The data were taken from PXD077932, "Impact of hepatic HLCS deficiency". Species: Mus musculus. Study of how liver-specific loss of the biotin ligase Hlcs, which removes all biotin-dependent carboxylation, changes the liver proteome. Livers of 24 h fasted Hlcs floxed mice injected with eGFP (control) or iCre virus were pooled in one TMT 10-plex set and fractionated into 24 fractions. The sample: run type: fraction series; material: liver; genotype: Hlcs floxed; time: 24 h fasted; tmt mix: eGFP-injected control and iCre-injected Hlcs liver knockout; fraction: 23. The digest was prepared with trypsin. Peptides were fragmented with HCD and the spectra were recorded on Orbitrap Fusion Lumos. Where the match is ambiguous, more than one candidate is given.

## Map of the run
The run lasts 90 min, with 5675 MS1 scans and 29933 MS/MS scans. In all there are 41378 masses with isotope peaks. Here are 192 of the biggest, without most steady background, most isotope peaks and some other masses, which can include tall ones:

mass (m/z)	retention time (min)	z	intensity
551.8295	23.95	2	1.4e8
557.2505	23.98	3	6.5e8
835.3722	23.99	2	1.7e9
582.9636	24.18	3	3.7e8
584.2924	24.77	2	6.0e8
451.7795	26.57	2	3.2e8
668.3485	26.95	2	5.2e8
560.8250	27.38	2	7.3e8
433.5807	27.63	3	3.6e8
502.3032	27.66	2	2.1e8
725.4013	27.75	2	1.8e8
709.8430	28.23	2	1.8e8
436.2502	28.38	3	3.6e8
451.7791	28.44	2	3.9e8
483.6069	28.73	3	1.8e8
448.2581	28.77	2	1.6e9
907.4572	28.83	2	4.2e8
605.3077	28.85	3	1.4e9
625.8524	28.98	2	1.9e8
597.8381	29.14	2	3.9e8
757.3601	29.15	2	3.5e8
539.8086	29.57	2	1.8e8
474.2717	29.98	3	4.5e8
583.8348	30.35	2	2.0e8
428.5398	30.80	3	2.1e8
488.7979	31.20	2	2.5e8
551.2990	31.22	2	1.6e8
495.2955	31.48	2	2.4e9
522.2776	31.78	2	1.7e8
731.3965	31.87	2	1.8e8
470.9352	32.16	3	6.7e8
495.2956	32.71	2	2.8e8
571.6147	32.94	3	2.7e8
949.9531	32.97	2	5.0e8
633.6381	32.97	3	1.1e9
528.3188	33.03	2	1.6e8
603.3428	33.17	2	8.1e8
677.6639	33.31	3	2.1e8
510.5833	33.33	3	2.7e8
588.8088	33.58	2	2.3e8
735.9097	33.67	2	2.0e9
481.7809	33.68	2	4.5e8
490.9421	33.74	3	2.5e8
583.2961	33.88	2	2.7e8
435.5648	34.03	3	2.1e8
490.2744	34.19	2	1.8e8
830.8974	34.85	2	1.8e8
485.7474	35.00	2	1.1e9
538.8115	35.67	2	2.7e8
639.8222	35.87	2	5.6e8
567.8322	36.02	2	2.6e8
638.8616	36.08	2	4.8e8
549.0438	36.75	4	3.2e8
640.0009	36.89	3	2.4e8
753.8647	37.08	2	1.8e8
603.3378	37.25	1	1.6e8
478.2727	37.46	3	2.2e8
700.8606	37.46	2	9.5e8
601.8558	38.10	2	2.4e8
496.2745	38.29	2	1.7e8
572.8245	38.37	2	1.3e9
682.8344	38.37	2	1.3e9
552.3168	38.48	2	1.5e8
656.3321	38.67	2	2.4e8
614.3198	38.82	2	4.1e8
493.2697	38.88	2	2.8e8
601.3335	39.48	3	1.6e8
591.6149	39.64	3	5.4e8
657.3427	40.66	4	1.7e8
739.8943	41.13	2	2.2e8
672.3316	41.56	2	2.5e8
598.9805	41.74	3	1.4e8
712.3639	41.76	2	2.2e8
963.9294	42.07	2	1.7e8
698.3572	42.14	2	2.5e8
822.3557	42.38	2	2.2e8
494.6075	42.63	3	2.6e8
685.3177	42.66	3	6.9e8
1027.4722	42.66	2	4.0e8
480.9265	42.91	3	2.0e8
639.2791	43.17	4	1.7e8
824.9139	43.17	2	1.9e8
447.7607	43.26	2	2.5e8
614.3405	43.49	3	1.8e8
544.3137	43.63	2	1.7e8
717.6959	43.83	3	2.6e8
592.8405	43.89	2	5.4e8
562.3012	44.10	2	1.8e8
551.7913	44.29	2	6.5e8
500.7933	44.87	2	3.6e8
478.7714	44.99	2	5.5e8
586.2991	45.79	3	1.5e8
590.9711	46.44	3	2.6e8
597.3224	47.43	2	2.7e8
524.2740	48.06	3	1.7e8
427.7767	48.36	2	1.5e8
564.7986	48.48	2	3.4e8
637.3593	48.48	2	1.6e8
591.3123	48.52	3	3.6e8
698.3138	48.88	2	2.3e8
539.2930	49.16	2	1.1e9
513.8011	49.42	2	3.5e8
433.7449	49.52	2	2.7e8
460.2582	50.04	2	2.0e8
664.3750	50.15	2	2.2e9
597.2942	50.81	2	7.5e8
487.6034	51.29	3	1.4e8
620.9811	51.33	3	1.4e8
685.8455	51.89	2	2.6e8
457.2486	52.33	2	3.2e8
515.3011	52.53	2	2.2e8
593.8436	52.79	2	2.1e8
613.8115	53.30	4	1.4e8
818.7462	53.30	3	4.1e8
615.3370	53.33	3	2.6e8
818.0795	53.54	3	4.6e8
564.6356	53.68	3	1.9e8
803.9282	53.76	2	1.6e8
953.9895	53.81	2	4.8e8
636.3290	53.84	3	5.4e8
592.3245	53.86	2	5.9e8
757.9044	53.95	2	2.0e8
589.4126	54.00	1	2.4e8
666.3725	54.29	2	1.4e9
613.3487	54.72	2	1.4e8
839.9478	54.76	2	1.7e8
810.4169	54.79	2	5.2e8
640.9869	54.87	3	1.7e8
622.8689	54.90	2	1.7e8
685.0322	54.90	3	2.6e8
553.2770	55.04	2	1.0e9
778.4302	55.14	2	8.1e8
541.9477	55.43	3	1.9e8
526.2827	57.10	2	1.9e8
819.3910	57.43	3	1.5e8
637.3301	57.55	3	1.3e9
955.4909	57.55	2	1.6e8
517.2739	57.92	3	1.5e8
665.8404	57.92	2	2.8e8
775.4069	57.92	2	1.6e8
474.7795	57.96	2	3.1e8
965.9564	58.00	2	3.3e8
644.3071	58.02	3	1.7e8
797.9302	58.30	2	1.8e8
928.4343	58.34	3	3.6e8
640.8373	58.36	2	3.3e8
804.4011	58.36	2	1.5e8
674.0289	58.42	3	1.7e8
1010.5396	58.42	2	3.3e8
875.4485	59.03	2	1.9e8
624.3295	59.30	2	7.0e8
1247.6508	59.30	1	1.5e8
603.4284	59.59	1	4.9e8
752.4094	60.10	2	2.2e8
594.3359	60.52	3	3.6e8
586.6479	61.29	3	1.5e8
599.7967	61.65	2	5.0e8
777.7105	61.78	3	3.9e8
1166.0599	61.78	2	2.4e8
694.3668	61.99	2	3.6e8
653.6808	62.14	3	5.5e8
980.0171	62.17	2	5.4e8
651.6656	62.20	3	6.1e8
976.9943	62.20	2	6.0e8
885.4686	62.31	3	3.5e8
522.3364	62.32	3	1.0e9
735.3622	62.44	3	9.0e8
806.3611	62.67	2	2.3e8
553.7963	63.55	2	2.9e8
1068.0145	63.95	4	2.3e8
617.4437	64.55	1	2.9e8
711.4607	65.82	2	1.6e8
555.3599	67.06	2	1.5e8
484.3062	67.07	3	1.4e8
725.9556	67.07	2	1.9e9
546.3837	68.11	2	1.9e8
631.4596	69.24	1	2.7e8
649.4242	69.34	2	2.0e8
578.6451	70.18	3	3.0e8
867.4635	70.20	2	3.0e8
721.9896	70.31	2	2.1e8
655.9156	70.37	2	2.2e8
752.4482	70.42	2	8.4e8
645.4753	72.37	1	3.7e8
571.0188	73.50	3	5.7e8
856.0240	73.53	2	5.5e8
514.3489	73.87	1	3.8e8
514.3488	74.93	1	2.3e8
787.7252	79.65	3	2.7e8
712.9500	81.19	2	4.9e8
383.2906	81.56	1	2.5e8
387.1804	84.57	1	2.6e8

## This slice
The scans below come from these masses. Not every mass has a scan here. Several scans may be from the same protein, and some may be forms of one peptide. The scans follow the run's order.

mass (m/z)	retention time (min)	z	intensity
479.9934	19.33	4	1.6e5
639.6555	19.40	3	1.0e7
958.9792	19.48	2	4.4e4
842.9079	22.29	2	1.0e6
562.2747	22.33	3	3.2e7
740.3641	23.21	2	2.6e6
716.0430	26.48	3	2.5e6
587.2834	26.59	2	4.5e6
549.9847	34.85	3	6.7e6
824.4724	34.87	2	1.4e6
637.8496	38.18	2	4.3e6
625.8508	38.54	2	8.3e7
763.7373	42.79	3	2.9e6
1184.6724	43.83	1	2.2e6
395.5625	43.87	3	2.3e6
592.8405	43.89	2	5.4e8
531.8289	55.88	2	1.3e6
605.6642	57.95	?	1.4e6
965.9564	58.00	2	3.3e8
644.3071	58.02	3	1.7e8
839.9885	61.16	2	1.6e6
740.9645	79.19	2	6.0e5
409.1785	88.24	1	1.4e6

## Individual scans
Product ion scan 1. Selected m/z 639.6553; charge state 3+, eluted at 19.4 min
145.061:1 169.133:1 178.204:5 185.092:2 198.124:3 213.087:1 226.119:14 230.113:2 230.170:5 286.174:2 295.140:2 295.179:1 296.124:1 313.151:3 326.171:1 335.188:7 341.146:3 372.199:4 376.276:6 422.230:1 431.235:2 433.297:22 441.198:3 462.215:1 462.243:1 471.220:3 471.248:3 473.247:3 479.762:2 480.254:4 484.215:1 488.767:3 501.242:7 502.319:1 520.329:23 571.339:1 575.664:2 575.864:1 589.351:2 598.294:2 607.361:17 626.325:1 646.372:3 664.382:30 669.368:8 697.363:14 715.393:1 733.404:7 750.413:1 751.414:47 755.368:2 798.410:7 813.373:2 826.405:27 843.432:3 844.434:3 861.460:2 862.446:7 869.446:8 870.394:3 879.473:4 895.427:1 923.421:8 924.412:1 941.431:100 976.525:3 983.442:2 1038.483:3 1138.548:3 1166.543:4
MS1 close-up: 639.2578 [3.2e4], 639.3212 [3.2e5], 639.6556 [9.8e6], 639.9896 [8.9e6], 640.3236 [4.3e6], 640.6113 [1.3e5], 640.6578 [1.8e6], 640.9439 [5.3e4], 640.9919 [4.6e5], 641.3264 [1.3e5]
Best candidate: AGSREPVEDPQSGSSGK(tmt) - 0.99
Protein: Leucine-rich repeat flightless-interacting protein 1 (Lrrfip1, Q3UZ39)
Fragment matches:
| m/z | ion |
|---|---|
| 376.276 | y1 |
| 433.297 | y2 |
| 520.329 | y3 |
| 607.361 | y4 |
| 664.382 | y5 |
| 751.414 | y6 |
| 879.473 | y7 |
| 976.525 | y8 |
| 488.767 | y8^2 |
| 372.199 | b4 |
| 501.242 | b5 |
| 598.294 | b6 |
| 697.363 | b7 |
| 826.405 | b8 |
| 941.431 | b9 |
| 471.220 | b9^2 |
| 1038.483 | b10 |
| 1166.543 | b11 |
| 502.319 | y3-H2O |
| 589.351 | y4-H2O |
| 295.179 | y4-H2O^2 |
| 646.372 | y5-H2O |
| 733.404 | y6-H2O |
| 861.460 | y7-H2O |
| 862.446 | y7-NH3 |
| 431.235 | y7-H2O^2 |
| 479.762 | y8-H2O^2 |
| 480.254 | y8-NH3^2 |
| 484.215 | b5-NH3 |
| 923.421 | b9-H2O |
| 924.412 | b9-NH3 |
| 462.215 | b9-H2O^2 |
| 473.247 | a5 |
| 669.368 | a7 |
| 798.410 | a8 |
| 1138.548 | a11 |
| 145.061 | internal GS |
| 185.092 | internal DP-CO |
| 198.124 | internal PQ-CO |
| 213.087 | internal DP |
| 226.119 | internal PQ |
| 295.140 | internal PQS-H2O |
| 313.151 | internal PQS |
| 326.171 | internal EPV |
| 341.146 | internal DPQ |
| 441.198 | internal PVED |
| 230.170 | cleaved tag |

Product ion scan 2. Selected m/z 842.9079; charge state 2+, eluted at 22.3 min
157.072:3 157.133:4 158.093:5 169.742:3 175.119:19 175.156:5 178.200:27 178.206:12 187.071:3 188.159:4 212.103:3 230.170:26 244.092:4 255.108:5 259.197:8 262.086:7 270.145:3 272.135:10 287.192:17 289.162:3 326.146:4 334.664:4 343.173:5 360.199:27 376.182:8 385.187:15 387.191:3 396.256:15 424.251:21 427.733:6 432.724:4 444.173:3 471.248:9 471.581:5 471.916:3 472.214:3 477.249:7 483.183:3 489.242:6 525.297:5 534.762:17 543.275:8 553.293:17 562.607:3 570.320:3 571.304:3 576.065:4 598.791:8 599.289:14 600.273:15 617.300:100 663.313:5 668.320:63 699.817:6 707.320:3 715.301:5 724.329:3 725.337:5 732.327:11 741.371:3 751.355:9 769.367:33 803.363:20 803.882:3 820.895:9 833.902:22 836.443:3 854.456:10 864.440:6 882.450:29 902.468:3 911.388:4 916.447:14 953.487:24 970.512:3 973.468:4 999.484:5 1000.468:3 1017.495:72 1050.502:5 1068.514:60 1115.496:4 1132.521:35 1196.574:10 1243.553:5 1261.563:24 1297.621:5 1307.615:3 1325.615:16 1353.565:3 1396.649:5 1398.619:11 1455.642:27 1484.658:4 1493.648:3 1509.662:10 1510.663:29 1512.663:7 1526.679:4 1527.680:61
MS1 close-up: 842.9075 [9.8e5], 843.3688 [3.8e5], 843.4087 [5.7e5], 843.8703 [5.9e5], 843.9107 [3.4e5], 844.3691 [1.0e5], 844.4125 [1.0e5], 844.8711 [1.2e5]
Best candidate: (tmt)-GHEDTIADQEANR - 0.99
Protein: Serum amyloid A-1 protein (Saa1, P05366)
Fragment matches:
| m/z | ion |
|---|---|
| 175.119 | y1 |
| 289.162 | y2 |
| 360.199 | y3 |
| 489.242 | y4 |
| 617.300 | y5 |
| 732.327 | y6 |
| 803.363 | y7 |
| 916.447 | y8 |
| 1017.495 | y9 |
| 1132.521 | y10 |
| 1261.563 | y11 |
| 1398.619 | y12 |
| 699.817 | y12^2 |
| 287.192 | b1 |
| 424.251 | b2 |
| 553.293 | b3 |
| 668.320 | b4 |
| 769.367 | b5 |
| 882.450 | b6 |
| 953.487 | b7 |
| 477.249 | b7^2 |
| 1068.514 | b8 |
| 534.762 | b8^2 |
| 1196.574 | b9 |
| 598.791 | b9^2 |
| 1325.615 | b10 |
| 663.313 | b10^2 |
| 1396.649 | b11 |
| 158.093 | y1-NH3 |
| 272.135 | y2-NH3 |
| 343.173 | y3-NH3 |
| 472.214 | y4-NH3 |
| 599.289 | y5-H2O |
| 600.273 | y5-NH3 |
| 715.301 | y6-NH3 |
| 999.484 | y9-H2O |
| 1000.468 | y9-NH3 |
| 1115.496 | y10-NH3 |
| 1243.553 | y11-H2O |
| 751.355 | b5-H2O |
| 864.440 | b6-H2O |
| 432.724 | b6-H2O^2 |
| 1050.502 | b8-H2O |
| 1307.615 | b10-H2O |
| 259.197 | a1 |
| 396.256 | a2 |
| 525.297 | a3 |
| 741.371 | a5 |
| 854.456 | a6 |
| 1297.621 | a10 |
| 833.902 | precursor-H2O^2 |
| 187.071 | internal AD |
| 244.092 | internal DQ |
| 444.173 | internal ADQE |
| 483.183 | internal HEDT |
| 230.170 | cleaved tag |

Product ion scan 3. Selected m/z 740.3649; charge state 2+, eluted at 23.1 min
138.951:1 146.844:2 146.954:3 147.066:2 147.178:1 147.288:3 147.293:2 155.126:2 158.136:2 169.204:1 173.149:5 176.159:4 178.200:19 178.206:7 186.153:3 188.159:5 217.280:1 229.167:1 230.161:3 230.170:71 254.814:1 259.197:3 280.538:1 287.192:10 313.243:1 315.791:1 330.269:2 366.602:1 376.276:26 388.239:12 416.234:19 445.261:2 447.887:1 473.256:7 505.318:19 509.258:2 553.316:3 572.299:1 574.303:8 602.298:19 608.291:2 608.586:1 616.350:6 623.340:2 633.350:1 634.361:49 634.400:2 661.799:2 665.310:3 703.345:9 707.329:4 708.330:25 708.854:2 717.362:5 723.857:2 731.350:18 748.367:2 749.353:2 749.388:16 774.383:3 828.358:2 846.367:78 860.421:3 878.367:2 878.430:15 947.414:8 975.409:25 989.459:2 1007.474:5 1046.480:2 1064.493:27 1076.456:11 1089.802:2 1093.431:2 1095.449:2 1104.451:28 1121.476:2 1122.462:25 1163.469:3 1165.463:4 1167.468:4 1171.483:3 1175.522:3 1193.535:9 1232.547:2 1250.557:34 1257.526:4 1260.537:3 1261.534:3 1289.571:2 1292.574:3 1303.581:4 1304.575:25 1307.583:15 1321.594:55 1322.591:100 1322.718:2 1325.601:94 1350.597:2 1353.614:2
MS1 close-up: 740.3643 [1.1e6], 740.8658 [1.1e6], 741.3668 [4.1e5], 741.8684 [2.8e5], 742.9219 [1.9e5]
Best candidate: (tmt)-GEGEEDEEK(tmt) - 0.99
Protein: Ras and Rab interactor 3 (Rin3, P59729)
Fragment matches:
| m/z | ion |
|---|---|
| 376.276 | y1 |
| 505.318 | y2 |
| 634.361 | y3 |
| 749.388 | y4 |
| 878.430 | y5 |
| 1007.474 | y6 |
| 1064.493 | y7 |
| 1193.535 | y8 |
| 287.192 | b1 |
| 416.234 | b2 |
| 473.256 | b3 |
| 602.298 | b4 |
| 846.367 | b6 |
| 975.409 | b7 |
| 1104.451 | b8 |
| 616.350 | y3-H2O |
| 860.421 | y5-H2O |
| 989.459 | y6-H2O |
| 1046.480 | y7-H2O |
| 1175.522 | y8-H2O |
| 828.358 | b6-H2O |
| 259.197 | a1 |
| 388.239 | a2 |
| 445.261 | a3 |
| 574.303 | a4 |
| 947.414 | a7 |
| 1076.456 | a8 |
| 230.170 | cleaved tag |

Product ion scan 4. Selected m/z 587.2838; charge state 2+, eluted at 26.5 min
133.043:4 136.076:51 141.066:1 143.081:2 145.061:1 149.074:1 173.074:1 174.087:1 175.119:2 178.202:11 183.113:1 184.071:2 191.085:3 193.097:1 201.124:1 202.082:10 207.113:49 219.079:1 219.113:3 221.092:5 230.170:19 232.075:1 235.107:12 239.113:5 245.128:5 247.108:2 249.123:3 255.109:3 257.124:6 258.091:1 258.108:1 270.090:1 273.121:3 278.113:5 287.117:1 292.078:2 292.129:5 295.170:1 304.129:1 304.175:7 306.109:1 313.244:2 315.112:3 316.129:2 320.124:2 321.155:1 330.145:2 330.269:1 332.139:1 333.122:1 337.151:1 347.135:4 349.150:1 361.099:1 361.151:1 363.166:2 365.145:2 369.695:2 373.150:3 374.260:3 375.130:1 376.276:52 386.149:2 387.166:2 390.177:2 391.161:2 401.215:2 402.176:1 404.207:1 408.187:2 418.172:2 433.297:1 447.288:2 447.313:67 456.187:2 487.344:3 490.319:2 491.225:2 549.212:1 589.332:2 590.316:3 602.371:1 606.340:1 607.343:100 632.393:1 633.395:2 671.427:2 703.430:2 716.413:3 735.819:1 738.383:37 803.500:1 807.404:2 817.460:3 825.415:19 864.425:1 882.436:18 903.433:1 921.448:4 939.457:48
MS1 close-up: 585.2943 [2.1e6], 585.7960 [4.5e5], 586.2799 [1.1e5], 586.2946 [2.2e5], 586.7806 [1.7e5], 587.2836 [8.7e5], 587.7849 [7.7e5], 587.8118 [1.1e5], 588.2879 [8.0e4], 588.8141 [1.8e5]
Best candidate: AYGGSMC(cam)AK(tmt) - 0.99
Protein: Large ribosomal subunit protein eL34 (Rpl34, Q9D1R9)
Fragment matches:
| m/z | ion |
|---|---|
| 376.276 | y1 |
| 447.313 | y2 |
| 607.343 | y3 |
| 738.383 | y4 |
| 369.695 | y4^2 |
| 825.415 | y5 |
| 882.436 | y6 |
| 939.457 | y7 |
| 235.107 | b2 |
| 292.129 | b3 |
| 349.150 | b4 |
| 589.332 | y3-H2O |
| 590.316 | y3-NH3 |
| 807.404 | y5-H2O |
| 404.207 | y5-H2O^2 |
| 864.425 | y6-H2O |
| 921.448 | y7-H2O |
| 418.172 | b5-H2O |
| 549.212 | b6-H2O |
| 207.113 | a2 |
| 321.155 | a4 |
| 145.061 | internal GS |
| 184.071 | internal GGS-H2O |
| 191.085 | internal SM-CO |
| 193.097 | internal YG-CO |
| 202.082 | internal GGS |
| 219.079 | internal SM |
| 221.092 | internal YG |
| 232.075 | internal C(cam)A |
| 278.113 | internal YGG |
| 292.078 | internal MC(cam) |
| 333.122 | internal GGSM |
| 365.145 | internal YGGS |
| 133.043 | immonium C(cam) |
| 136.076 | immonium Y |
| 230.170 | cleaved tag |

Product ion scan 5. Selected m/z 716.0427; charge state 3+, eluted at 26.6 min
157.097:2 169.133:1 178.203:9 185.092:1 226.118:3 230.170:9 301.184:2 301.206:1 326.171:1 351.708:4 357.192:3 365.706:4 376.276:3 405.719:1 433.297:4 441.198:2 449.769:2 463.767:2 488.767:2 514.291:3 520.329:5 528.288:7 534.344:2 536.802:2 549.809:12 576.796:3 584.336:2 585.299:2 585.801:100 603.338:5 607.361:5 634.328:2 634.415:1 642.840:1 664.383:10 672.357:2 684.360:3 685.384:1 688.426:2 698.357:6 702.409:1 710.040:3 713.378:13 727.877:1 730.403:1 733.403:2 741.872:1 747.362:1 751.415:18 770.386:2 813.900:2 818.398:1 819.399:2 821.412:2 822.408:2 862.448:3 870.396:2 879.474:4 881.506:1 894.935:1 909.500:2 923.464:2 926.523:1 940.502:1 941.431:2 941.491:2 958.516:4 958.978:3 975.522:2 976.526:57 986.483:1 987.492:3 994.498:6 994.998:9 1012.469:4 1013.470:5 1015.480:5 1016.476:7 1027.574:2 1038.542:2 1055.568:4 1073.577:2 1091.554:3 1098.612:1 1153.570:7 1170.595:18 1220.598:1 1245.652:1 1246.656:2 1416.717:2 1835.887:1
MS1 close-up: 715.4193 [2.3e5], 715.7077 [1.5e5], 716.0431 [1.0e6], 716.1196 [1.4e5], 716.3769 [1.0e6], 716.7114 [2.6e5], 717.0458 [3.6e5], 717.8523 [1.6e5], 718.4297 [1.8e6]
Against scan 1, the neutral mass is about 229.16 Da heavier. Recurring here: that scan's y2, y3, y4, y5, y6, y7, y8 and y8^2. Moved by the same mass, divided by the ion's charge: scan 1's b5 to 730.403, b7 to 926.523, b8 to 1055.568, b9 to 1170.595, b9^2 to 585.801.
Best candidate: (tmt)-AGSREPVEDPQSGSSGK(tmt) - 0.99
Protein: Leucine-rich repeat flightless-interacting protein 1 (Lrrfip1, Q3UZ39)
Fragment matches:
| m/z | ion |
|---|---|
| 376.276 | y1 |
| 433.297 | y2 |
| 520.329 | y3 |
| 607.361 | y4 |
| 664.383 | y5 |
| 751.415 | y6 |
| 879.474 | y7 |
| 976.526 | y8 |
| 488.767 | y8^2 |
| 1091.554 | y9 |
| 1220.598 | y10 |
| 1416.717 | y12 |
| 923.464 | y16^2 |
| 301.206 | b1 |
| 301.184 | b4^2 |
| 730.403 | b5 |
| 365.706 | b5^2 |
| 926.523 | b7 |
| 463.767 | b7^2 |
| 1055.568 | b8 |
| 528.288 | b8^2 |
| 1170.595 | b9 |
| 585.801 | b9^2 |
| 634.328 | b10^2 |
| 698.357 | b11^2 |
| 741.872 | b12^2 |
| 770.386 | b13^2 |
| 813.900 | b14^2 |
| 733.403 | y6-H2O |
| 862.448 | y7-NH3 |
| 958.516 | y8-H2O |
| 584.336 | b4-NH3 |
| 713.378 | b5-NH3 |
| 357.192 | b5-NH3^2 |
| 405.719 | b6-NH3^2 |
| 909.500 | b7-NH3 |
| 1038.542 | b8-NH3 |
| 1153.570 | b9-NH3 |
| 576.796 | b9-H2O^2 |
| 702.409 | a5 |
| 1027.574 | a8 |
| 710.040 | precursor-H2O^3 |
| 226.118 | internal PQ |
| 326.171 | internal EPV |
| 441.198 | internal PVED |
| 230.170 | cleaved tag |

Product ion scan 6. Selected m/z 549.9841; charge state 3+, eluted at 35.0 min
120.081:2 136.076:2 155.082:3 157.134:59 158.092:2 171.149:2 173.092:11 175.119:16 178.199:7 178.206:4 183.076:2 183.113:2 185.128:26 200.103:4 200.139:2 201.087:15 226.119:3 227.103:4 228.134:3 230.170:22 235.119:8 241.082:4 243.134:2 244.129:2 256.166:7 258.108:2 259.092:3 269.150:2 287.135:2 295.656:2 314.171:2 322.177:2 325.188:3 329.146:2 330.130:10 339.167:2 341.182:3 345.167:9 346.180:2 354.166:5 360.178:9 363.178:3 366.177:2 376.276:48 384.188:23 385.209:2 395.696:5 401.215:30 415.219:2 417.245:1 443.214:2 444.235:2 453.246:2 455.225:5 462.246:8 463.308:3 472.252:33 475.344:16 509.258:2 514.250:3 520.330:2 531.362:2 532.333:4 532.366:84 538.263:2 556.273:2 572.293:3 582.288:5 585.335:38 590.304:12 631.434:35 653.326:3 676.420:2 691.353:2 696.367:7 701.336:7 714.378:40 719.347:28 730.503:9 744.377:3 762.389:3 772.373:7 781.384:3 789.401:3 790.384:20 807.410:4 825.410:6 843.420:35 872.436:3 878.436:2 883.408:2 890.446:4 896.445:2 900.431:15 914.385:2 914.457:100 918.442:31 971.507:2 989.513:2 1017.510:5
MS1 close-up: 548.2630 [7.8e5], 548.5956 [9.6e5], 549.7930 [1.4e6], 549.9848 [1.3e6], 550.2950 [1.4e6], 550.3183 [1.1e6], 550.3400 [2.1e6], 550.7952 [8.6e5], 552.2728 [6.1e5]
Best candidate: HPQVQEAQVVGVK(tmt) - 0.99
Protein: Medium-chain acyl-CoA ligase ACSF2, mitochondrial (Acsf2, Q8VCW8)
Fragment matches:
| m/z | ion |
|---|---|
| 376.276 | y1 |
| 475.344 | y2 |
| 532.366 | y3 |
| 631.434 | y4 |
| 730.503 | y5 |
| 235.119 | b2 |
| 363.178 | b3 |
| 462.246 | b4 |
| 590.304 | b5 |
| 295.656 | b5^2 |
| 719.347 | b6 |
| 360.178 | b6^2 |
| 790.384 | b7 |
| 395.696 | b7^2 |
| 918.442 | b8 |
| 1017.510 | b9 |
| 509.258 | b9^2 |
| 585.335 | y9-NH3^2 |
| 345.167 | b3-H2O |
| 444.235 | b4-H2O |
| 572.293 | b5-H2O |
| 701.336 | b6-H2O |
| 772.373 | b7-H2O |
| 900.431 | b8-H2O |
| 691.353 | a6 |
| 762.389 | a7 |
| 890.446 | a8 |
| 989.513 | a9 |
| 173.092 | internal EA-CO |
| 183.076 | internal EA-H2O |
| 200.103 | internal AQ |
| 200.139 | internal QV-CO |
| 201.087 | internal EA |
| 226.119 | internal PQ |
| 228.134 | internal QV |
| 256.166 | internal VVG |
| 258.108 | internal QE |
| 325.188 | internal PQV |
| 329.146 | internal QEA |
| 453.246 | internal PQVQ |
| 582.288 | internal PQVQE |
| 653.326 | internal PQVQEA |
| 230.170 | cleaved tag |

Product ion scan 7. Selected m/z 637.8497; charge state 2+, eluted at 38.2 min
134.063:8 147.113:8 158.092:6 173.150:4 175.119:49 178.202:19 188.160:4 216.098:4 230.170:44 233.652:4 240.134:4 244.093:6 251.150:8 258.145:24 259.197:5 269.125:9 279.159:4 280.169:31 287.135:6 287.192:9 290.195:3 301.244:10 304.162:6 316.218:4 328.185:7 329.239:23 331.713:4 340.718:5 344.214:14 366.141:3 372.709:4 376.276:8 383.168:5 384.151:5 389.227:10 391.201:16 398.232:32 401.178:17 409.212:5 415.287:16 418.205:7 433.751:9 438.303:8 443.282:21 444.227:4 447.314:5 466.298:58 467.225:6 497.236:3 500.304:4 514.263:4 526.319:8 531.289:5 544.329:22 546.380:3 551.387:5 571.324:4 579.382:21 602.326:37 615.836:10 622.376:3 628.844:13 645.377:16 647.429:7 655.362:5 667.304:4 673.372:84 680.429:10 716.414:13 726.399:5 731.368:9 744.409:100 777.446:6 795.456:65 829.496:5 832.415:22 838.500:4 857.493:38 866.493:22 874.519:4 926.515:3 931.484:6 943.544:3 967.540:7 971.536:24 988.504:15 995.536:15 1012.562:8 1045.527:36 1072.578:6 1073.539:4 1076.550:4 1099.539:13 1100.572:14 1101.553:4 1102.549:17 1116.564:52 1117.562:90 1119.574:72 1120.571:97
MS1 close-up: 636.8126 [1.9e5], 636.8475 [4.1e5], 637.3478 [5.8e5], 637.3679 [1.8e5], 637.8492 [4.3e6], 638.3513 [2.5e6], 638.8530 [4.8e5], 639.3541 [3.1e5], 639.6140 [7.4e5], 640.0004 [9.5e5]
Best candidate: (tmt)-GGVTEALNER - 0.99
Protein: Serine/threonine-protein kinase RIO3 (Riok3, Q9DBU3)
Fragment matches:
| m/z | ion |
|---|---|
| 175.119 | y1 |
| 304.162 | y2 |
| 418.205 | y3 |
| 531.289 | y4 |
| 602.326 | y5 |
| 731.368 | y6 |
| 832.415 | y7 |
| 931.484 | y8 |
| 988.504 | y9 |
| 287.192 | b1 |
| 344.214 | b2 |
| 443.282 | b3 |
| 544.329 | b4 |
| 673.372 | b5 |
| 744.409 | b6 |
| 857.493 | b7 |
| 971.536 | b8 |
| 1100.572 | b9 |
| 158.092 | y1-NH3 |
| 287.135 | y2-NH3 |
| 401.178 | y3-NH3 |
| 514.263 | y4-NH3 |
| 526.319 | b4-H2O |
| 655.362 | b5-H2O |
| 726.399 | b6-H2O |
| 259.197 | a1 |
| 316.218 | a2 |
| 415.287 | a3 |
| 645.377 | a5 |
| 716.414 | a6 |
| 829.496 | a7 |
| 943.544 | a8 |
| 1072.578 | a9 |
| 628.844 | precursor-H2O^2 |
| 240.134 | internal GVT-H2O |
| 258.145 | internal GVT |
| 230.170 | cleaved tag |

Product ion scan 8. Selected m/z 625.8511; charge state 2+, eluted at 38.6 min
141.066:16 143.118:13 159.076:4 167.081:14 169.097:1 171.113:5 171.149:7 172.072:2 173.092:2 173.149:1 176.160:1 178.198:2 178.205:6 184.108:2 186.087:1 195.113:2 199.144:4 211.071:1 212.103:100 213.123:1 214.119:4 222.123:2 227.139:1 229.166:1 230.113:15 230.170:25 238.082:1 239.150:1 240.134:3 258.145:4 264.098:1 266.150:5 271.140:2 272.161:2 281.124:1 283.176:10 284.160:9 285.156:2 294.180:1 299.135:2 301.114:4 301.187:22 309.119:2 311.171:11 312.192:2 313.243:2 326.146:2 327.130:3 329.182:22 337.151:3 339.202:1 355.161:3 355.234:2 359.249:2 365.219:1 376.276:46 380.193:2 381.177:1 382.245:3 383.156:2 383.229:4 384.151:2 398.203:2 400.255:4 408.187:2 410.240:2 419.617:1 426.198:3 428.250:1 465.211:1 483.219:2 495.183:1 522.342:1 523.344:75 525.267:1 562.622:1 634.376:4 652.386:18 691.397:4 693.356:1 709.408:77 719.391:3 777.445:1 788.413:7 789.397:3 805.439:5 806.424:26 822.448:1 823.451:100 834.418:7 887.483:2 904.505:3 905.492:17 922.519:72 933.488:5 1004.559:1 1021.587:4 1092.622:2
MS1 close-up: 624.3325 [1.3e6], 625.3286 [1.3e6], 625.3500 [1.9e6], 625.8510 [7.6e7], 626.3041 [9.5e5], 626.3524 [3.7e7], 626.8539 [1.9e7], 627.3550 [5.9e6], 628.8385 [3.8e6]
Best candidate: GTAVVNGEFK(tmt) - 0.99
Protein: Thioredoxin-dependent peroxide reductase, mitochondrial (Prdx3, P20108)
Fragment matches:
| m/z | ion |
|---|---|
| 376.276 | y1 |
| 523.344 | y2 |
| 652.386 | y3 |
| 709.408 | y4 |
| 823.451 | y5 |
| 922.519 | y6 |
| 1021.587 | y7 |
| 1092.622 | y8 |
| 159.076 | b2 |
| 230.113 | b3 |
| 329.182 | b4 |
| 428.250 | b5 |
| 359.249 | y1-NH3 |
| 634.376 | y3-H2O |
| 691.397 | y4-H2O |
| 805.439 | y5-H2O |
| 806.424 | y5-NH3 |
| 904.505 | y6-H2O |
| 905.492 | y6-NH3 |
| 1004.559 | y7-NH3 |
| 141.066 | b2-H2O |
| 212.103 | b3-H2O |
| 311.171 | b4-H2O |
| 410.240 | b5-H2O |
| 525.267 | b6-NH3 |
| 301.187 | a4 |
| 400.255 | a5 |
| 143.118 | internal AV-CO |
| 171.113 | internal AV |
| 171.149 | internal VV-CO |
| 172.072 | internal NG |
| 173.092 | internal TA |
| 199.144 | internal VV |
| 214.119 | internal VN |
| 271.140 | internal VNG |
| 272.161 | internal TAV |
| 301.114 | internal NGE |
| 230.170 | cleaved tag |

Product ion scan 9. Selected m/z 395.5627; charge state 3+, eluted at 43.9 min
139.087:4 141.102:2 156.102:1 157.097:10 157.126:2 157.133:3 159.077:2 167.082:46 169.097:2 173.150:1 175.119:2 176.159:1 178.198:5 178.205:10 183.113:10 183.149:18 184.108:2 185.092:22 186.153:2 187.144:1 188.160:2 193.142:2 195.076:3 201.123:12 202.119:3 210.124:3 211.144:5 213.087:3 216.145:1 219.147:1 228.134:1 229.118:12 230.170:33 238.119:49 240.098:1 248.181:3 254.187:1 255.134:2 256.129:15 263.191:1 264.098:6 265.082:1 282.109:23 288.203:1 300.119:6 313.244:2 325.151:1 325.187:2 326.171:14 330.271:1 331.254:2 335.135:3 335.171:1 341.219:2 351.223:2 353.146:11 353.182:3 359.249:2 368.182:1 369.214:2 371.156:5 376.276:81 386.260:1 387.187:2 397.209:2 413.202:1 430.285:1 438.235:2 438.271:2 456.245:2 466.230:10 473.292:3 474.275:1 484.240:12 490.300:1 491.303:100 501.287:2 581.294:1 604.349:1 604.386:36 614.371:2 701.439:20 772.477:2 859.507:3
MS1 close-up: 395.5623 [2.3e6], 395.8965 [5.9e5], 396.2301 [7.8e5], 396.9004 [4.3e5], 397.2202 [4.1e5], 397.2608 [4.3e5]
Best candidate: IDPSAPLDK(tmt) - 0.99
Protein: Alcohol dehydrogenase class-3 (Adh5, P28474)
Fragment matches:
| m/z | ion |
|---|---|
| 376.276 | y1 |
| 491.303 | y2 |
| 604.386 | y3 |
| 701.439 | y4 |
| 351.223 | y4^2 |
| 772.477 | y5 |
| 859.507 | y6 |
| 229.118 | b2 |
| 326.171 | b3 |
| 413.202 | b4 |
| 484.240 | b5 |
| 581.294 | b6 |
| 359.249 | y1-NH3 |
| 473.292 | y2-H2O |
| 474.275 | y2-NH3 |
| 466.230 | b5-H2O |
| 201.123 | a2 |
| 456.245 | a5 |
| 141.102 | internal AP-CO |
| 157.097 | internal PS-CO |
| 159.077 | internal SA |
| 167.082 | internal PS-H2O |
| 169.097 | internal AP |
| 183.149 | internal PL-CO |
| 185.092 | internal PS |
| 211.144 | internal PL |
| 213.087 | internal DP |
| 238.119 | internal PSA-H2O |
| 256.129 | internal PSA |
| 282.109 | internal DPS-H2O |
| 300.119 | internal DPS |
| 353.182 | internal PSAP |
| 369.214 | internal SAPL |
| 371.156 | internal DPSA |
| 397.209 | internal APLD |
| 230.170 | cleaved tag |

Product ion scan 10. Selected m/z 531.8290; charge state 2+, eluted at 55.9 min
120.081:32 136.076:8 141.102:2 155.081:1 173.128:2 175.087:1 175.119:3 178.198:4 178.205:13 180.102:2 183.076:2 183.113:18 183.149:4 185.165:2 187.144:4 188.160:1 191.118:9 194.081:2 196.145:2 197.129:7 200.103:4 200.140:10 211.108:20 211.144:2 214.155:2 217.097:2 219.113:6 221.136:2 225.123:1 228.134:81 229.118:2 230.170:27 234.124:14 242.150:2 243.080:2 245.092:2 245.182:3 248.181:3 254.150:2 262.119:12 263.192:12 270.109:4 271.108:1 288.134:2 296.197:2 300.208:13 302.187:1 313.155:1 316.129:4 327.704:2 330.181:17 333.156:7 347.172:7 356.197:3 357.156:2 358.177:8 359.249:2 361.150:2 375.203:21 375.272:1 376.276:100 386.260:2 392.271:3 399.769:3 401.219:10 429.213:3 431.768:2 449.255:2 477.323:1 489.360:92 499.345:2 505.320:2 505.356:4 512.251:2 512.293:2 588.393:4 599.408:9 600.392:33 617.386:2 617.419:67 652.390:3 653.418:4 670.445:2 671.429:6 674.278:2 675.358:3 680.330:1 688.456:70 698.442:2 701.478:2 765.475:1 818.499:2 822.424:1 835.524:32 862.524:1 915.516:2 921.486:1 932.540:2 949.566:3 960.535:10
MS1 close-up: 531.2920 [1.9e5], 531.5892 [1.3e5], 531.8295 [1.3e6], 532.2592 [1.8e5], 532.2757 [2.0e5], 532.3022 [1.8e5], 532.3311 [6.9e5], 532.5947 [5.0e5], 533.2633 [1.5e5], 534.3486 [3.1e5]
Best candidate: LNFAQLK(tmt) - 0.99
Protein: Medium-chain acyl-CoA ligase ACSF2, mitochondrial (Acsf2, Q8VCW8)
Fragment matches:
| m/z | ion |
|---|---|
| 376.276 | y1 |
| 489.360 | y2 |
| 617.419 | y3 |
| 688.456 | y4 |
| 835.524 | y5 |
| 949.566 | y6 |
| 228.134 | b2 |
| 375.203 | b3 |
| 359.249 | y1-NH3 |
| 599.408 | y3-H2O |
| 600.392 | y3-NH3 |
| 670.445 | y4-H2O |
| 671.429 | y4-NH3 |
| 818.499 | y5-NH3 |
| 932.540 | y6-NH3 |
| 211.108 | b2-NH3 |
| 358.177 | b3-NH3 |
| 429.213 | b4-NH3 |
| 200.140 | a2 |
| 191.118 | internal FA-CO |
| 200.103 | internal AQ |
| 214.155 | internal QL-CO |
| 219.113 | internal FA |
| 234.124 | internal NF-CO |
| 242.150 | internal QL |
| 262.119 | internal NF |
| 333.156 | internal NFA |
| 347.172 | internal FAQ |
| 120.081 | immonium F |
| 230.170 | cleaved tag |

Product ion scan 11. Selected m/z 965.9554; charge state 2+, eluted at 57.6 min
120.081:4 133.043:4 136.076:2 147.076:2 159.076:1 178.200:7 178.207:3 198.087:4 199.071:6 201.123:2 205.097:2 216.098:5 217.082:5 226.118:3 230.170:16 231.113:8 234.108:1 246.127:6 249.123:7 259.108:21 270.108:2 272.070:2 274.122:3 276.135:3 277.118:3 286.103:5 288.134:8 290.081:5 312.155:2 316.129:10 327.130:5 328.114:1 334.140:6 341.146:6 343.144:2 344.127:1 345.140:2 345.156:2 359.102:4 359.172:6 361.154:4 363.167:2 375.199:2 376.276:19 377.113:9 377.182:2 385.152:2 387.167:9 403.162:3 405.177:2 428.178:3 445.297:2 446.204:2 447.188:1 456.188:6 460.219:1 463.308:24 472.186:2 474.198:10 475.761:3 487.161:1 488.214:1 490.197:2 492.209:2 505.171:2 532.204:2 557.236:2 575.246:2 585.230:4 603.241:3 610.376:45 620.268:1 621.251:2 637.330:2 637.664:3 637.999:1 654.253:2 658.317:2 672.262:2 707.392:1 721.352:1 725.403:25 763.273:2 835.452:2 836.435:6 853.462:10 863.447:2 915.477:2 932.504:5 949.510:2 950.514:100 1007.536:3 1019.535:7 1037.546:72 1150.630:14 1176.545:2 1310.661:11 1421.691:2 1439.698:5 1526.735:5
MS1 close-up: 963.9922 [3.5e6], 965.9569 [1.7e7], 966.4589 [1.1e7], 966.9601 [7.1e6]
Best candidate: EFGASEC(cam)ISPQDFSK(tmt) - 0.99
Protein: Alcohol dehydrogenase class-3 (Adh5, P28474)
Fragment matches:
| m/z | ion |
|---|---|
| 376.276 | y1 |
| 463.308 | y2 |
| 610.376 | y3 |
| 725.403 | y4 |
| 853.462 | y5 |
| 950.514 | y6 |
| 1037.546 | y7 |
| 1150.630 | y8 |
| 1310.661 | y9 |
| 1439.698 | y10 |
| 1526.735 | y11 |
| 277.118 | b2 |
| 334.140 | b3 |
| 405.177 | b4 |
| 492.209 | b5 |
| 621.251 | b6 |
| 445.297 | y2-H2O |
| 707.392 | y4-H2O |
| 835.452 | y5-H2O |
| 836.435 | y5-NH3 |
| 932.504 | y6-H2O |
| 1019.535 | y7-H2O |
| 1421.691 | y10-H2O |
| 259.108 | b2-H2O |
| 316.129 | b3-H2O |
| 387.167 | b4-H2O |
| 474.198 | b5-H2O |
| 603.241 | b6-H2O |
| 763.273 | b7-H2O |
| 249.123 | a2 |
| 377.182 | a4 |
| 159.076 | internal AS |
| 198.087 | internal GAS-H2O |
| 199.071 | internal SE-H2O |
| 201.123 | internal IS |
| 205.097 | internal FG |
| 216.098 | internal GAS |
| 217.082 | internal SE |
| 226.118 | internal PQ |
| 246.127 | internal C(cam)I-CO |
| 272.070 | internal EC(cam)-H2O |
| 274.122 | internal C(cam)I |
| 276.135 | internal FGA |
| 290.081 | internal EC(cam) |
| 341.146 | internal PQD |
| 343.144 | internal C(cam)IS-H2O |
| 345.140 | internal GASE |
| 359.102 | internal SEC(cam)-H2O |
| 361.154 | internal C(cam)IS |
| 363.167 | internal FGAS |
| 377.113 | internal SEC(cam) |
| 385.152 | internal EC(cam)I-H2O |
| 403.162 | internal EC(cam)I |
| 428.178 | internal SPQD |
| 488.214 | internal PQDF |
| 490.197 | internal SEC(cam)I |
| 575.246 | internal PQDFS |
| 120.081 | immonium F |
| 133.043 | immonium C(cam) |
| 230.170 | cleaved tag |

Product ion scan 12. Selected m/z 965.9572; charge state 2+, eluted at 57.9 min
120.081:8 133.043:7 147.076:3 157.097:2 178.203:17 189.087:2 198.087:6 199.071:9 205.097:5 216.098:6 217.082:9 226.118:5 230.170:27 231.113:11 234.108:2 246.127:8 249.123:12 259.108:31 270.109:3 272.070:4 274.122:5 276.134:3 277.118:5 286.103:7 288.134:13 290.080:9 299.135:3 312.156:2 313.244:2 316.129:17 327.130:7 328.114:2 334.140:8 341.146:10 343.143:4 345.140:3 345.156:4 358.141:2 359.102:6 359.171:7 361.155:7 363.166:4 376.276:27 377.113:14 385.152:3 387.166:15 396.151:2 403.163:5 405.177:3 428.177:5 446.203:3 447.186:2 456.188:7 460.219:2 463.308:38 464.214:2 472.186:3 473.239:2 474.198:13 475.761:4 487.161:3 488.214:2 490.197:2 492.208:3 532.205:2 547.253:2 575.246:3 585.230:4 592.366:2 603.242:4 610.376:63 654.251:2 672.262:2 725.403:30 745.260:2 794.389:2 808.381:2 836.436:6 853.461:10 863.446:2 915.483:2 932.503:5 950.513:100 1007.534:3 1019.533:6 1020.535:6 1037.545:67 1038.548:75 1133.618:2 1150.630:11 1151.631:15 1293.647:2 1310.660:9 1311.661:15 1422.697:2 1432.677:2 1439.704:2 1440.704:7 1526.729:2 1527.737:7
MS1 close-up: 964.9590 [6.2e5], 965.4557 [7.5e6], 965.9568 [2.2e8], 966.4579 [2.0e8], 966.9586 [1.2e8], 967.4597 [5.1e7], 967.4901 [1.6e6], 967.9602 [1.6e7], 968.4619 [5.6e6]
Same precursor as scan 11 and at about the same time. Shared peaks include scan 11's y4, y5, y6, y7, y8, y9, y10 and y11.
Best candidate: EFGASEC(cam)ISPQDFSK(tmt) - 0.99
Protein: Alcohol dehydrogenase class-3 (Adh5, P28474)
Fragment matches:
| m/z | ion |
|---|---|
| 376.276 | y1 |
| 463.308 | y2 |
| 610.376 | y3 |
| 725.403 | y4 |
| 853.461 | y5 |
| 950.513 | y6 |
| 1037.545 | y7 |
| 1150.630 | y8 |
| 1310.660 | y9 |
| 1439.704 | y10 |
| 1526.729 | y11 |
| 277.118 | b2 |
| 334.140 | b3 |
| 405.177 | b4 |
| 492.208 | b5 |
| 592.366 | y3-H2O |
| 836.436 | y5-NH3 |
| 932.503 | y6-H2O |
| 1019.533 | y7-H2O |
| 259.108 | b2-H2O |
| 316.129 | b3-H2O |
| 387.166 | b4-H2O |
| 474.198 | b5-H2O |
| 603.242 | b6-H2O |
| 249.123 | a2 |
| 464.214 | a5 |
| 189.087 | internal SE-CO |
| 198.087 | internal GAS-H2O |
| 199.071 | internal SE-H2O |
| 205.097 | internal FG |
| 216.098 | internal GAS |
| 217.082 | internal SE |
| 226.118 | internal PQ |
| 246.127 | internal C(cam)I-CO |
| 272.070 | internal EC(cam)-H2O |
| 274.122 | internal C(cam)I |
| 276.134 | internal FGA |
| 290.080 | internal EC(cam) |
| 341.146 | internal PQD |
| 343.143 | internal C(cam)IS-H2O |
| 345.140 | internal GASE |
| 359.102 | internal SEC(cam)-H2O |
| 361.155 | internal C(cam)IS |
| 363.166 | internal FGAS |
| 377.113 | internal SEC(cam) |
| 385.152 | internal EC(cam)I-H2O |
| 403.163 | internal EC(cam)I |
| 428.177 | internal SPQD |
| 488.214 | internal PQDF |
| 490.197 | internal SEC(cam)I |
| 575.246 | internal PQDFS |
| 120.081 | immonium F |
| 133.043 | immonium C(cam) |
| 230.170 | cleaved tag |
| 1020.535 | y7-H2O+i |
| 1038.548 | y7+i |

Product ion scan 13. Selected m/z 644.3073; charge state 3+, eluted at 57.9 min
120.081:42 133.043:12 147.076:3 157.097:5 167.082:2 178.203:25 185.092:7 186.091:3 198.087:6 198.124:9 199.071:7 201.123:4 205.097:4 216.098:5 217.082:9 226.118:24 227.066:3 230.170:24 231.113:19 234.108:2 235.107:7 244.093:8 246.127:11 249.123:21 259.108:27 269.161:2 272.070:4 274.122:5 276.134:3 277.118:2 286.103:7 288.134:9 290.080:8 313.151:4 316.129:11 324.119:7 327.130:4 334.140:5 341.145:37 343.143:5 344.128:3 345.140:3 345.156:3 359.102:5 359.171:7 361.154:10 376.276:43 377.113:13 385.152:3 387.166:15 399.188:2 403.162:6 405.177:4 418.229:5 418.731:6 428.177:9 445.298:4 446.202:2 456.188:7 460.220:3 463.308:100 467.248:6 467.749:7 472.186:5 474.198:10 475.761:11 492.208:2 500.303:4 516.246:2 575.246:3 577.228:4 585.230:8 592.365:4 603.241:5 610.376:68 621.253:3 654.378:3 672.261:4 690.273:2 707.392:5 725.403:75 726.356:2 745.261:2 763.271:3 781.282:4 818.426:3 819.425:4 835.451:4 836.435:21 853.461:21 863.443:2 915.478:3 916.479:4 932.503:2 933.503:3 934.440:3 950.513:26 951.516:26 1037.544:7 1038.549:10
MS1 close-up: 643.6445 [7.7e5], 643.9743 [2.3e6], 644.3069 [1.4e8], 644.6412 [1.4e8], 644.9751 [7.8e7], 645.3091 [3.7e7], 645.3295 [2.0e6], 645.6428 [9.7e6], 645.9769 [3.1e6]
Same neutral mass as scan 12, at another charge and at about the same time. Shared peaks include that scan's b5, y1, y2, y3, y4, y5, y6 and y7.
Best candidate: EFGASEC(cam)ISPQDFSK(tmt) - 0.99
Protein: Alcohol dehydrogenase class-3 (Adh5, P28474)
Fragment matches:
| m/z | ion |
|---|---|
| 376.276 | y1 |
| 463.308 | y2 |
| 610.376 | y3 |
| 725.403 | y4 |
| 853.461 | y5 |
| 950.513 | y6 |
| 475.761 | y6^2 |
| 1037.544 | y7 |
| 277.118 | b2 |
| 334.140 | b3 |
| 405.177 | b4 |
| 492.208 | b5 |
| 621.253 | b6 |
| 781.282 | b7 |
| 445.298 | y2-H2O |
| 592.365 | y3-H2O |
| 707.392 | y4-H2O |
| 835.451 | y5-H2O |
| 836.435 | y5-NH3 |
| 418.229 | y5-H2O^2 |
| 932.503 | y6-H2O |
| 467.248 | y6-NH3^2 |
| 259.108 | b2-H2O |
| 316.129 | b3-H2O |
| 387.166 | b4-H2O |
| 474.198 | b5-H2O |
| 603.241 | b6-H2O |
| 763.271 | b7-H2O |
| 249.123 | a2 |
| 157.097 | internal SP-CO |
| 167.082 | internal SP-H2O |
| 185.092 | internal SP |
| 198.087 | internal GAS-H2O |
| 198.124 | internal PQ-CO |
| 199.071 | internal SE-H2O |
| 201.123 | internal IS |
| 205.097 | internal FG |
| 216.098 | internal GAS |
| 217.082 | internal SE |
| 226.118 | internal PQ |
| 235.107 | internal FS |
| 244.093 | internal QD |
| 246.127 | internal C(cam)I-CO |
| 272.070 | internal EC(cam)-H2O |
| 274.122 | internal C(cam)I |
| 276.134 | internal FGA |
| 290.080 | internal EC(cam) |
| 313.151 | internal SPQ |
| 341.145 | internal PQD |
| 343.143 | internal C(cam)IS-H2O |
| 345.140 | internal GASE |
| 359.102 | internal SEC(cam)-H2O |
| 361.154 | internal C(cam)IS |
| 377.113 | internal SEC(cam) |
| 385.152 | internal EC(cam)I-H2O |
| 403.162 | internal EC(cam)I |
| 428.177 | internal SPQD |
| 575.246 | internal PQDFS |
| 120.081 | immonium F |
| 133.043 | immonium C(cam) |
| 230.170 | cleaved tag |
| 951.516 | y6+i |

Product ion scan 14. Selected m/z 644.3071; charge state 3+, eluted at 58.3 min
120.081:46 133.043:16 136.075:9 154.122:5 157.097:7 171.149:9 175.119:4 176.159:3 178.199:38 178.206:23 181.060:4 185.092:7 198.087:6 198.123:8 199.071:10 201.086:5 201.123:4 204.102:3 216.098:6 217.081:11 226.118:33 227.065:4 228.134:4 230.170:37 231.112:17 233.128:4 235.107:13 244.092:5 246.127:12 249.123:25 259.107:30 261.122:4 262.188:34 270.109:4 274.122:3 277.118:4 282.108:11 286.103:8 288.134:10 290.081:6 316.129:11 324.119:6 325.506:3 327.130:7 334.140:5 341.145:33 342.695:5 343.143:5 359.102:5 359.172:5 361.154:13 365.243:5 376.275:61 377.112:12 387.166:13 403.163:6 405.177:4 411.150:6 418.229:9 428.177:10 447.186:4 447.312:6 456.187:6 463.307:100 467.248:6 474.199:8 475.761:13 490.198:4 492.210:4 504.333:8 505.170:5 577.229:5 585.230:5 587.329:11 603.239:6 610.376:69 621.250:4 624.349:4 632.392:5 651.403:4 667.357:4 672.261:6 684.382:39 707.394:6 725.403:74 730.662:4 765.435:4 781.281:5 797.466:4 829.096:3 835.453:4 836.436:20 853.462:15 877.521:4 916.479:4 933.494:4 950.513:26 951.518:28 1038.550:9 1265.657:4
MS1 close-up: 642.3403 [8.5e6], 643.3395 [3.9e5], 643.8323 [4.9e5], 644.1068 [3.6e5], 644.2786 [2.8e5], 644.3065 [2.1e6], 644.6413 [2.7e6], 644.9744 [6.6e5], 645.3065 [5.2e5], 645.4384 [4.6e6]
Same neutral mass as scan 12, in a different charge state and at about the same time. Recurring here: scan 12's b4, b5, y1, y2, y3, y4, y5 and y6.
Best candidate: EFGASEC(cam)ISPQDFSK(tmt) - 0.99
Protein: Alcohol dehydrogenase class-3 (Adh5, P28474)
Fragment matches:
| m/z | ion |
|---|---|
| 376.275 | y1 |
| 463.307 | y2 |
| 610.376 | y3 |
| 725.403 | y4 |
| 853.462 | y5 |
| 950.513 | y6 |
| 475.761 | y6^2 |
| 277.118 | b2 |
| 334.140 | b3 |
| 405.177 | b4 |
| 492.210 | b5 |
| 621.250 | b6 |
| 781.281 | b7 |
| 707.394 | y4-H2O |
| 835.453 | y5-H2O |
| 836.436 | y5-NH3 |
| 418.229 | y5-H2O^2 |
| 933.494 | y6-NH3 |
| 467.248 | y6-NH3^2 |
| 259.107 | b2-H2O |
| 316.129 | b3-H2O |
| 387.166 | b4-H2O |
| 474.199 | b5-H2O |
| 603.239 | b6-H2O |
| 249.123 | a2 |
| 157.097 | internal SP-CO |
| 185.092 | internal SP |
| 198.087 | internal GAS-H2O |
| 198.123 | internal PQ-CO |
| 199.071 | internal SE-H2O |
| 201.123 | internal IS |
| 216.098 | internal GAS |
| 217.081 | internal SE |
| 226.118 | internal PQ |
| 235.107 | internal FS |
| 244.092 | internal QD |
| 246.127 | internal C(cam)I-CO |
| 274.122 | internal C(cam)I |
| 290.081 | internal EC(cam) |
| 341.145 | internal PQD |
| 343.143 | internal C(cam)IS-H2O |
| 359.102 | internal SEC(cam)-H2O |
| 361.154 | internal C(cam)IS |
| 377.112 | internal SEC(cam) |
| 403.163 | internal EC(cam)I |
| 428.177 | internal SPQD |
| 490.198 | internal SEC(cam)I |
| 120.081 | immonium F |
| 133.043 | immonium C(cam) |
| 230.170 | cleaved tag |
| 951.518 | y6+i |

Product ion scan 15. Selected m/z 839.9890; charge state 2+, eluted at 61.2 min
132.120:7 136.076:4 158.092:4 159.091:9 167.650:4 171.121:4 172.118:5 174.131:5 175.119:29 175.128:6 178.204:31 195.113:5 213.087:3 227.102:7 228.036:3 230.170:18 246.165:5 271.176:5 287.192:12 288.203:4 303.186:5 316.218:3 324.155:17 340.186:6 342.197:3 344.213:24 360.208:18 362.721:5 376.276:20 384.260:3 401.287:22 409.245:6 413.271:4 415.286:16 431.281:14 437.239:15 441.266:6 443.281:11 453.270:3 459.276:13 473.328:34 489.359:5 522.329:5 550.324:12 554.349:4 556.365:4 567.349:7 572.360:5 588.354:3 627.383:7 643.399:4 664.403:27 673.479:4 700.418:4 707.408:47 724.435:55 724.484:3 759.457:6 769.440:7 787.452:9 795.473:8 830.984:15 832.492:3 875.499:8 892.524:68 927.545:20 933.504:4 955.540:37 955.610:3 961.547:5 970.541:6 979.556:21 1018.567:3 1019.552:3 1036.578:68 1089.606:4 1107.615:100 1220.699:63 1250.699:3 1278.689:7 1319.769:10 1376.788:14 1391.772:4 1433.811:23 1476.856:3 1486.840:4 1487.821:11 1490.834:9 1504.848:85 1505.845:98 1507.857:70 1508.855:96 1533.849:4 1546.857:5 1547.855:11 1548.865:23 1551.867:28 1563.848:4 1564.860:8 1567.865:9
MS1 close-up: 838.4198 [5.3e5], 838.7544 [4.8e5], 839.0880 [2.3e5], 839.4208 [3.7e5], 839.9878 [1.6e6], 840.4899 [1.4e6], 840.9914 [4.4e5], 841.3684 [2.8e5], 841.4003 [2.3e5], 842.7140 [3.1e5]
Best candidate: no confident match

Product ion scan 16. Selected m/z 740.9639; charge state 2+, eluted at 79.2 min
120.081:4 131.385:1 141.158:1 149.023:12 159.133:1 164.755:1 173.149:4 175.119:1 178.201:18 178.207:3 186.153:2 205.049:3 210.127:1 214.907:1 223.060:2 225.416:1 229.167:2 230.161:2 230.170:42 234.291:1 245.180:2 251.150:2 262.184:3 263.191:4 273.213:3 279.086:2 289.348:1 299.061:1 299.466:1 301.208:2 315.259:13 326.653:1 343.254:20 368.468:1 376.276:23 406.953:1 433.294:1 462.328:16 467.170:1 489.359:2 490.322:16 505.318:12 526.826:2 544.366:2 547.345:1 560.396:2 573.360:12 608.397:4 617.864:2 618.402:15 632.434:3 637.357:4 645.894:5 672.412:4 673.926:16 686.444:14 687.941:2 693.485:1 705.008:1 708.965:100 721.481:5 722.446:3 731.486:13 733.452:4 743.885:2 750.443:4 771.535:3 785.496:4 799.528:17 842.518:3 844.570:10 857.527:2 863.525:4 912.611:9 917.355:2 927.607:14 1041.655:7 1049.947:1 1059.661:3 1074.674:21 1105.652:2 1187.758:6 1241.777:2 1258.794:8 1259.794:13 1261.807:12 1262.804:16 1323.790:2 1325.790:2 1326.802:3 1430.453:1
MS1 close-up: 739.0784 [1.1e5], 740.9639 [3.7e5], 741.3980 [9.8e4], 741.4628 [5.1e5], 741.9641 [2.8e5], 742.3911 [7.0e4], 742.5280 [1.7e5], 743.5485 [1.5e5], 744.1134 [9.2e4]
Best candidate: (tmt)-LFM(ox)LLLEK(tmt) - 0.99
Protein: DNA damage-binding protein 1 (Ddb1, Q3U1J4)
Fragment matches:
| m/z | ion |
|---|---|
| 376.276 | y1 |
| 505.318 | y2 |
| 618.402 | y3 |
| 731.486 | y4 |
| 844.570 | y5 |
| 343.254 | b1 |
| 490.322 | b2 |
| 637.357 | b3 |
| 750.443 | b4 |
| 863.525 | b5 |
| 1105.652 | b7 |
| 927.607 | y6-CH4SO |
| 1074.674 | y7-CH4SO |
| 573.360 | b3-CH4SO |
| 686.444 | b4-CH4SO |
| 799.528 | b5-CH4SO |
| 912.611 | b6-CH4SO |
| 1041.655 | b7-CH4SO |
| 315.259 | a1 |
| 462.328 | a2 |
| 722.446 | a4 |
| 708.965 | precursor-CH4SO^2 |
| 120.081 | immonium F |
| 230.170 | cleaved tag |

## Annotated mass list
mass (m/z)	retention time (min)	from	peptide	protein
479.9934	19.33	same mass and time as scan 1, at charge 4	AGSREPVEDPQSGSSGK(tmt)	Lrrfip1
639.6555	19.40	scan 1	AGSREPVEDPQSGSSGK(tmt)	Lrrfip1
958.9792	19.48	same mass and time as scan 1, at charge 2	AGSREPVEDPQSGSSGK(tmt)	Lrrfip1
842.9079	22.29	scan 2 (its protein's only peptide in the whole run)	(tmt)-GHEDTIADQEANR	Saa1 (rests on one peptide)
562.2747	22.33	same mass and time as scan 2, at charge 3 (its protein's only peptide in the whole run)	(tmt)-GHEDTIADQEANR	Saa1 (rests on one peptide)
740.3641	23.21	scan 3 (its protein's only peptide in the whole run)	(tmt)-GEGEEDEEK(tmt)	Rin3 (rests on one peptide)
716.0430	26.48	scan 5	(tmt)-AGSREPVEDPQSGSSGK(tmt)	Lrrfip1
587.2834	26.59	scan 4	AYGGSMC(cam)AK(tmt)	Rpl34
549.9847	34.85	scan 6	HPQVQEAQVVGVK(tmt)	Acsf2
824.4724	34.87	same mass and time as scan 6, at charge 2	HPQVQEAQVVGVK(tmt)	Acsf2
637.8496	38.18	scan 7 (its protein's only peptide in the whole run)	(tmt)-GGVTEALNER	Riok3 (rests on one peptide)
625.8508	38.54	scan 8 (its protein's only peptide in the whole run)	GTAVVNGEFK(tmt)	Prdx3 (rests on one peptide)
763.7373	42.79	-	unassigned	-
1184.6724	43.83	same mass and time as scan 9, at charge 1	IDPSAPLDK(tmt)	Adh5
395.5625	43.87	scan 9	IDPSAPLDK(tmt)	Adh5
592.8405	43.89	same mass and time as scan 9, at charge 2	IDPSAPLDK(tmt)	Adh5
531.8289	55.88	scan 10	LNFAQLK(tmt)	Acsf2
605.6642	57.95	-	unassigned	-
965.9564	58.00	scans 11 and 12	EFGASEC(cam)ISPQDFSK(tmt)	Adh5
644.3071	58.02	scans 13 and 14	EFGASEC(cam)ISPQDFSK(tmt)	Adh5
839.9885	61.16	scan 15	unassigned	-
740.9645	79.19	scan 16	(tmt)-LFM(ox)LLLEK(tmt)	Ddb1
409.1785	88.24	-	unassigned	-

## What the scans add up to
- Scans 6 and 10: 2 peptides of Medium-chain acyl-CoA ligase ACSF2, mitochondrial (Acsf2, Q8VCW8). These scans cover residues 100-106 and 532-544 of its 615 residues.
- Scans 9, 11, 12, 13 and 14: 2 peptides of Alcohol dehydrogenase class-3 (Adh5, P28474). These scans cover residues 160-168 and 234-248 of its 374 residues.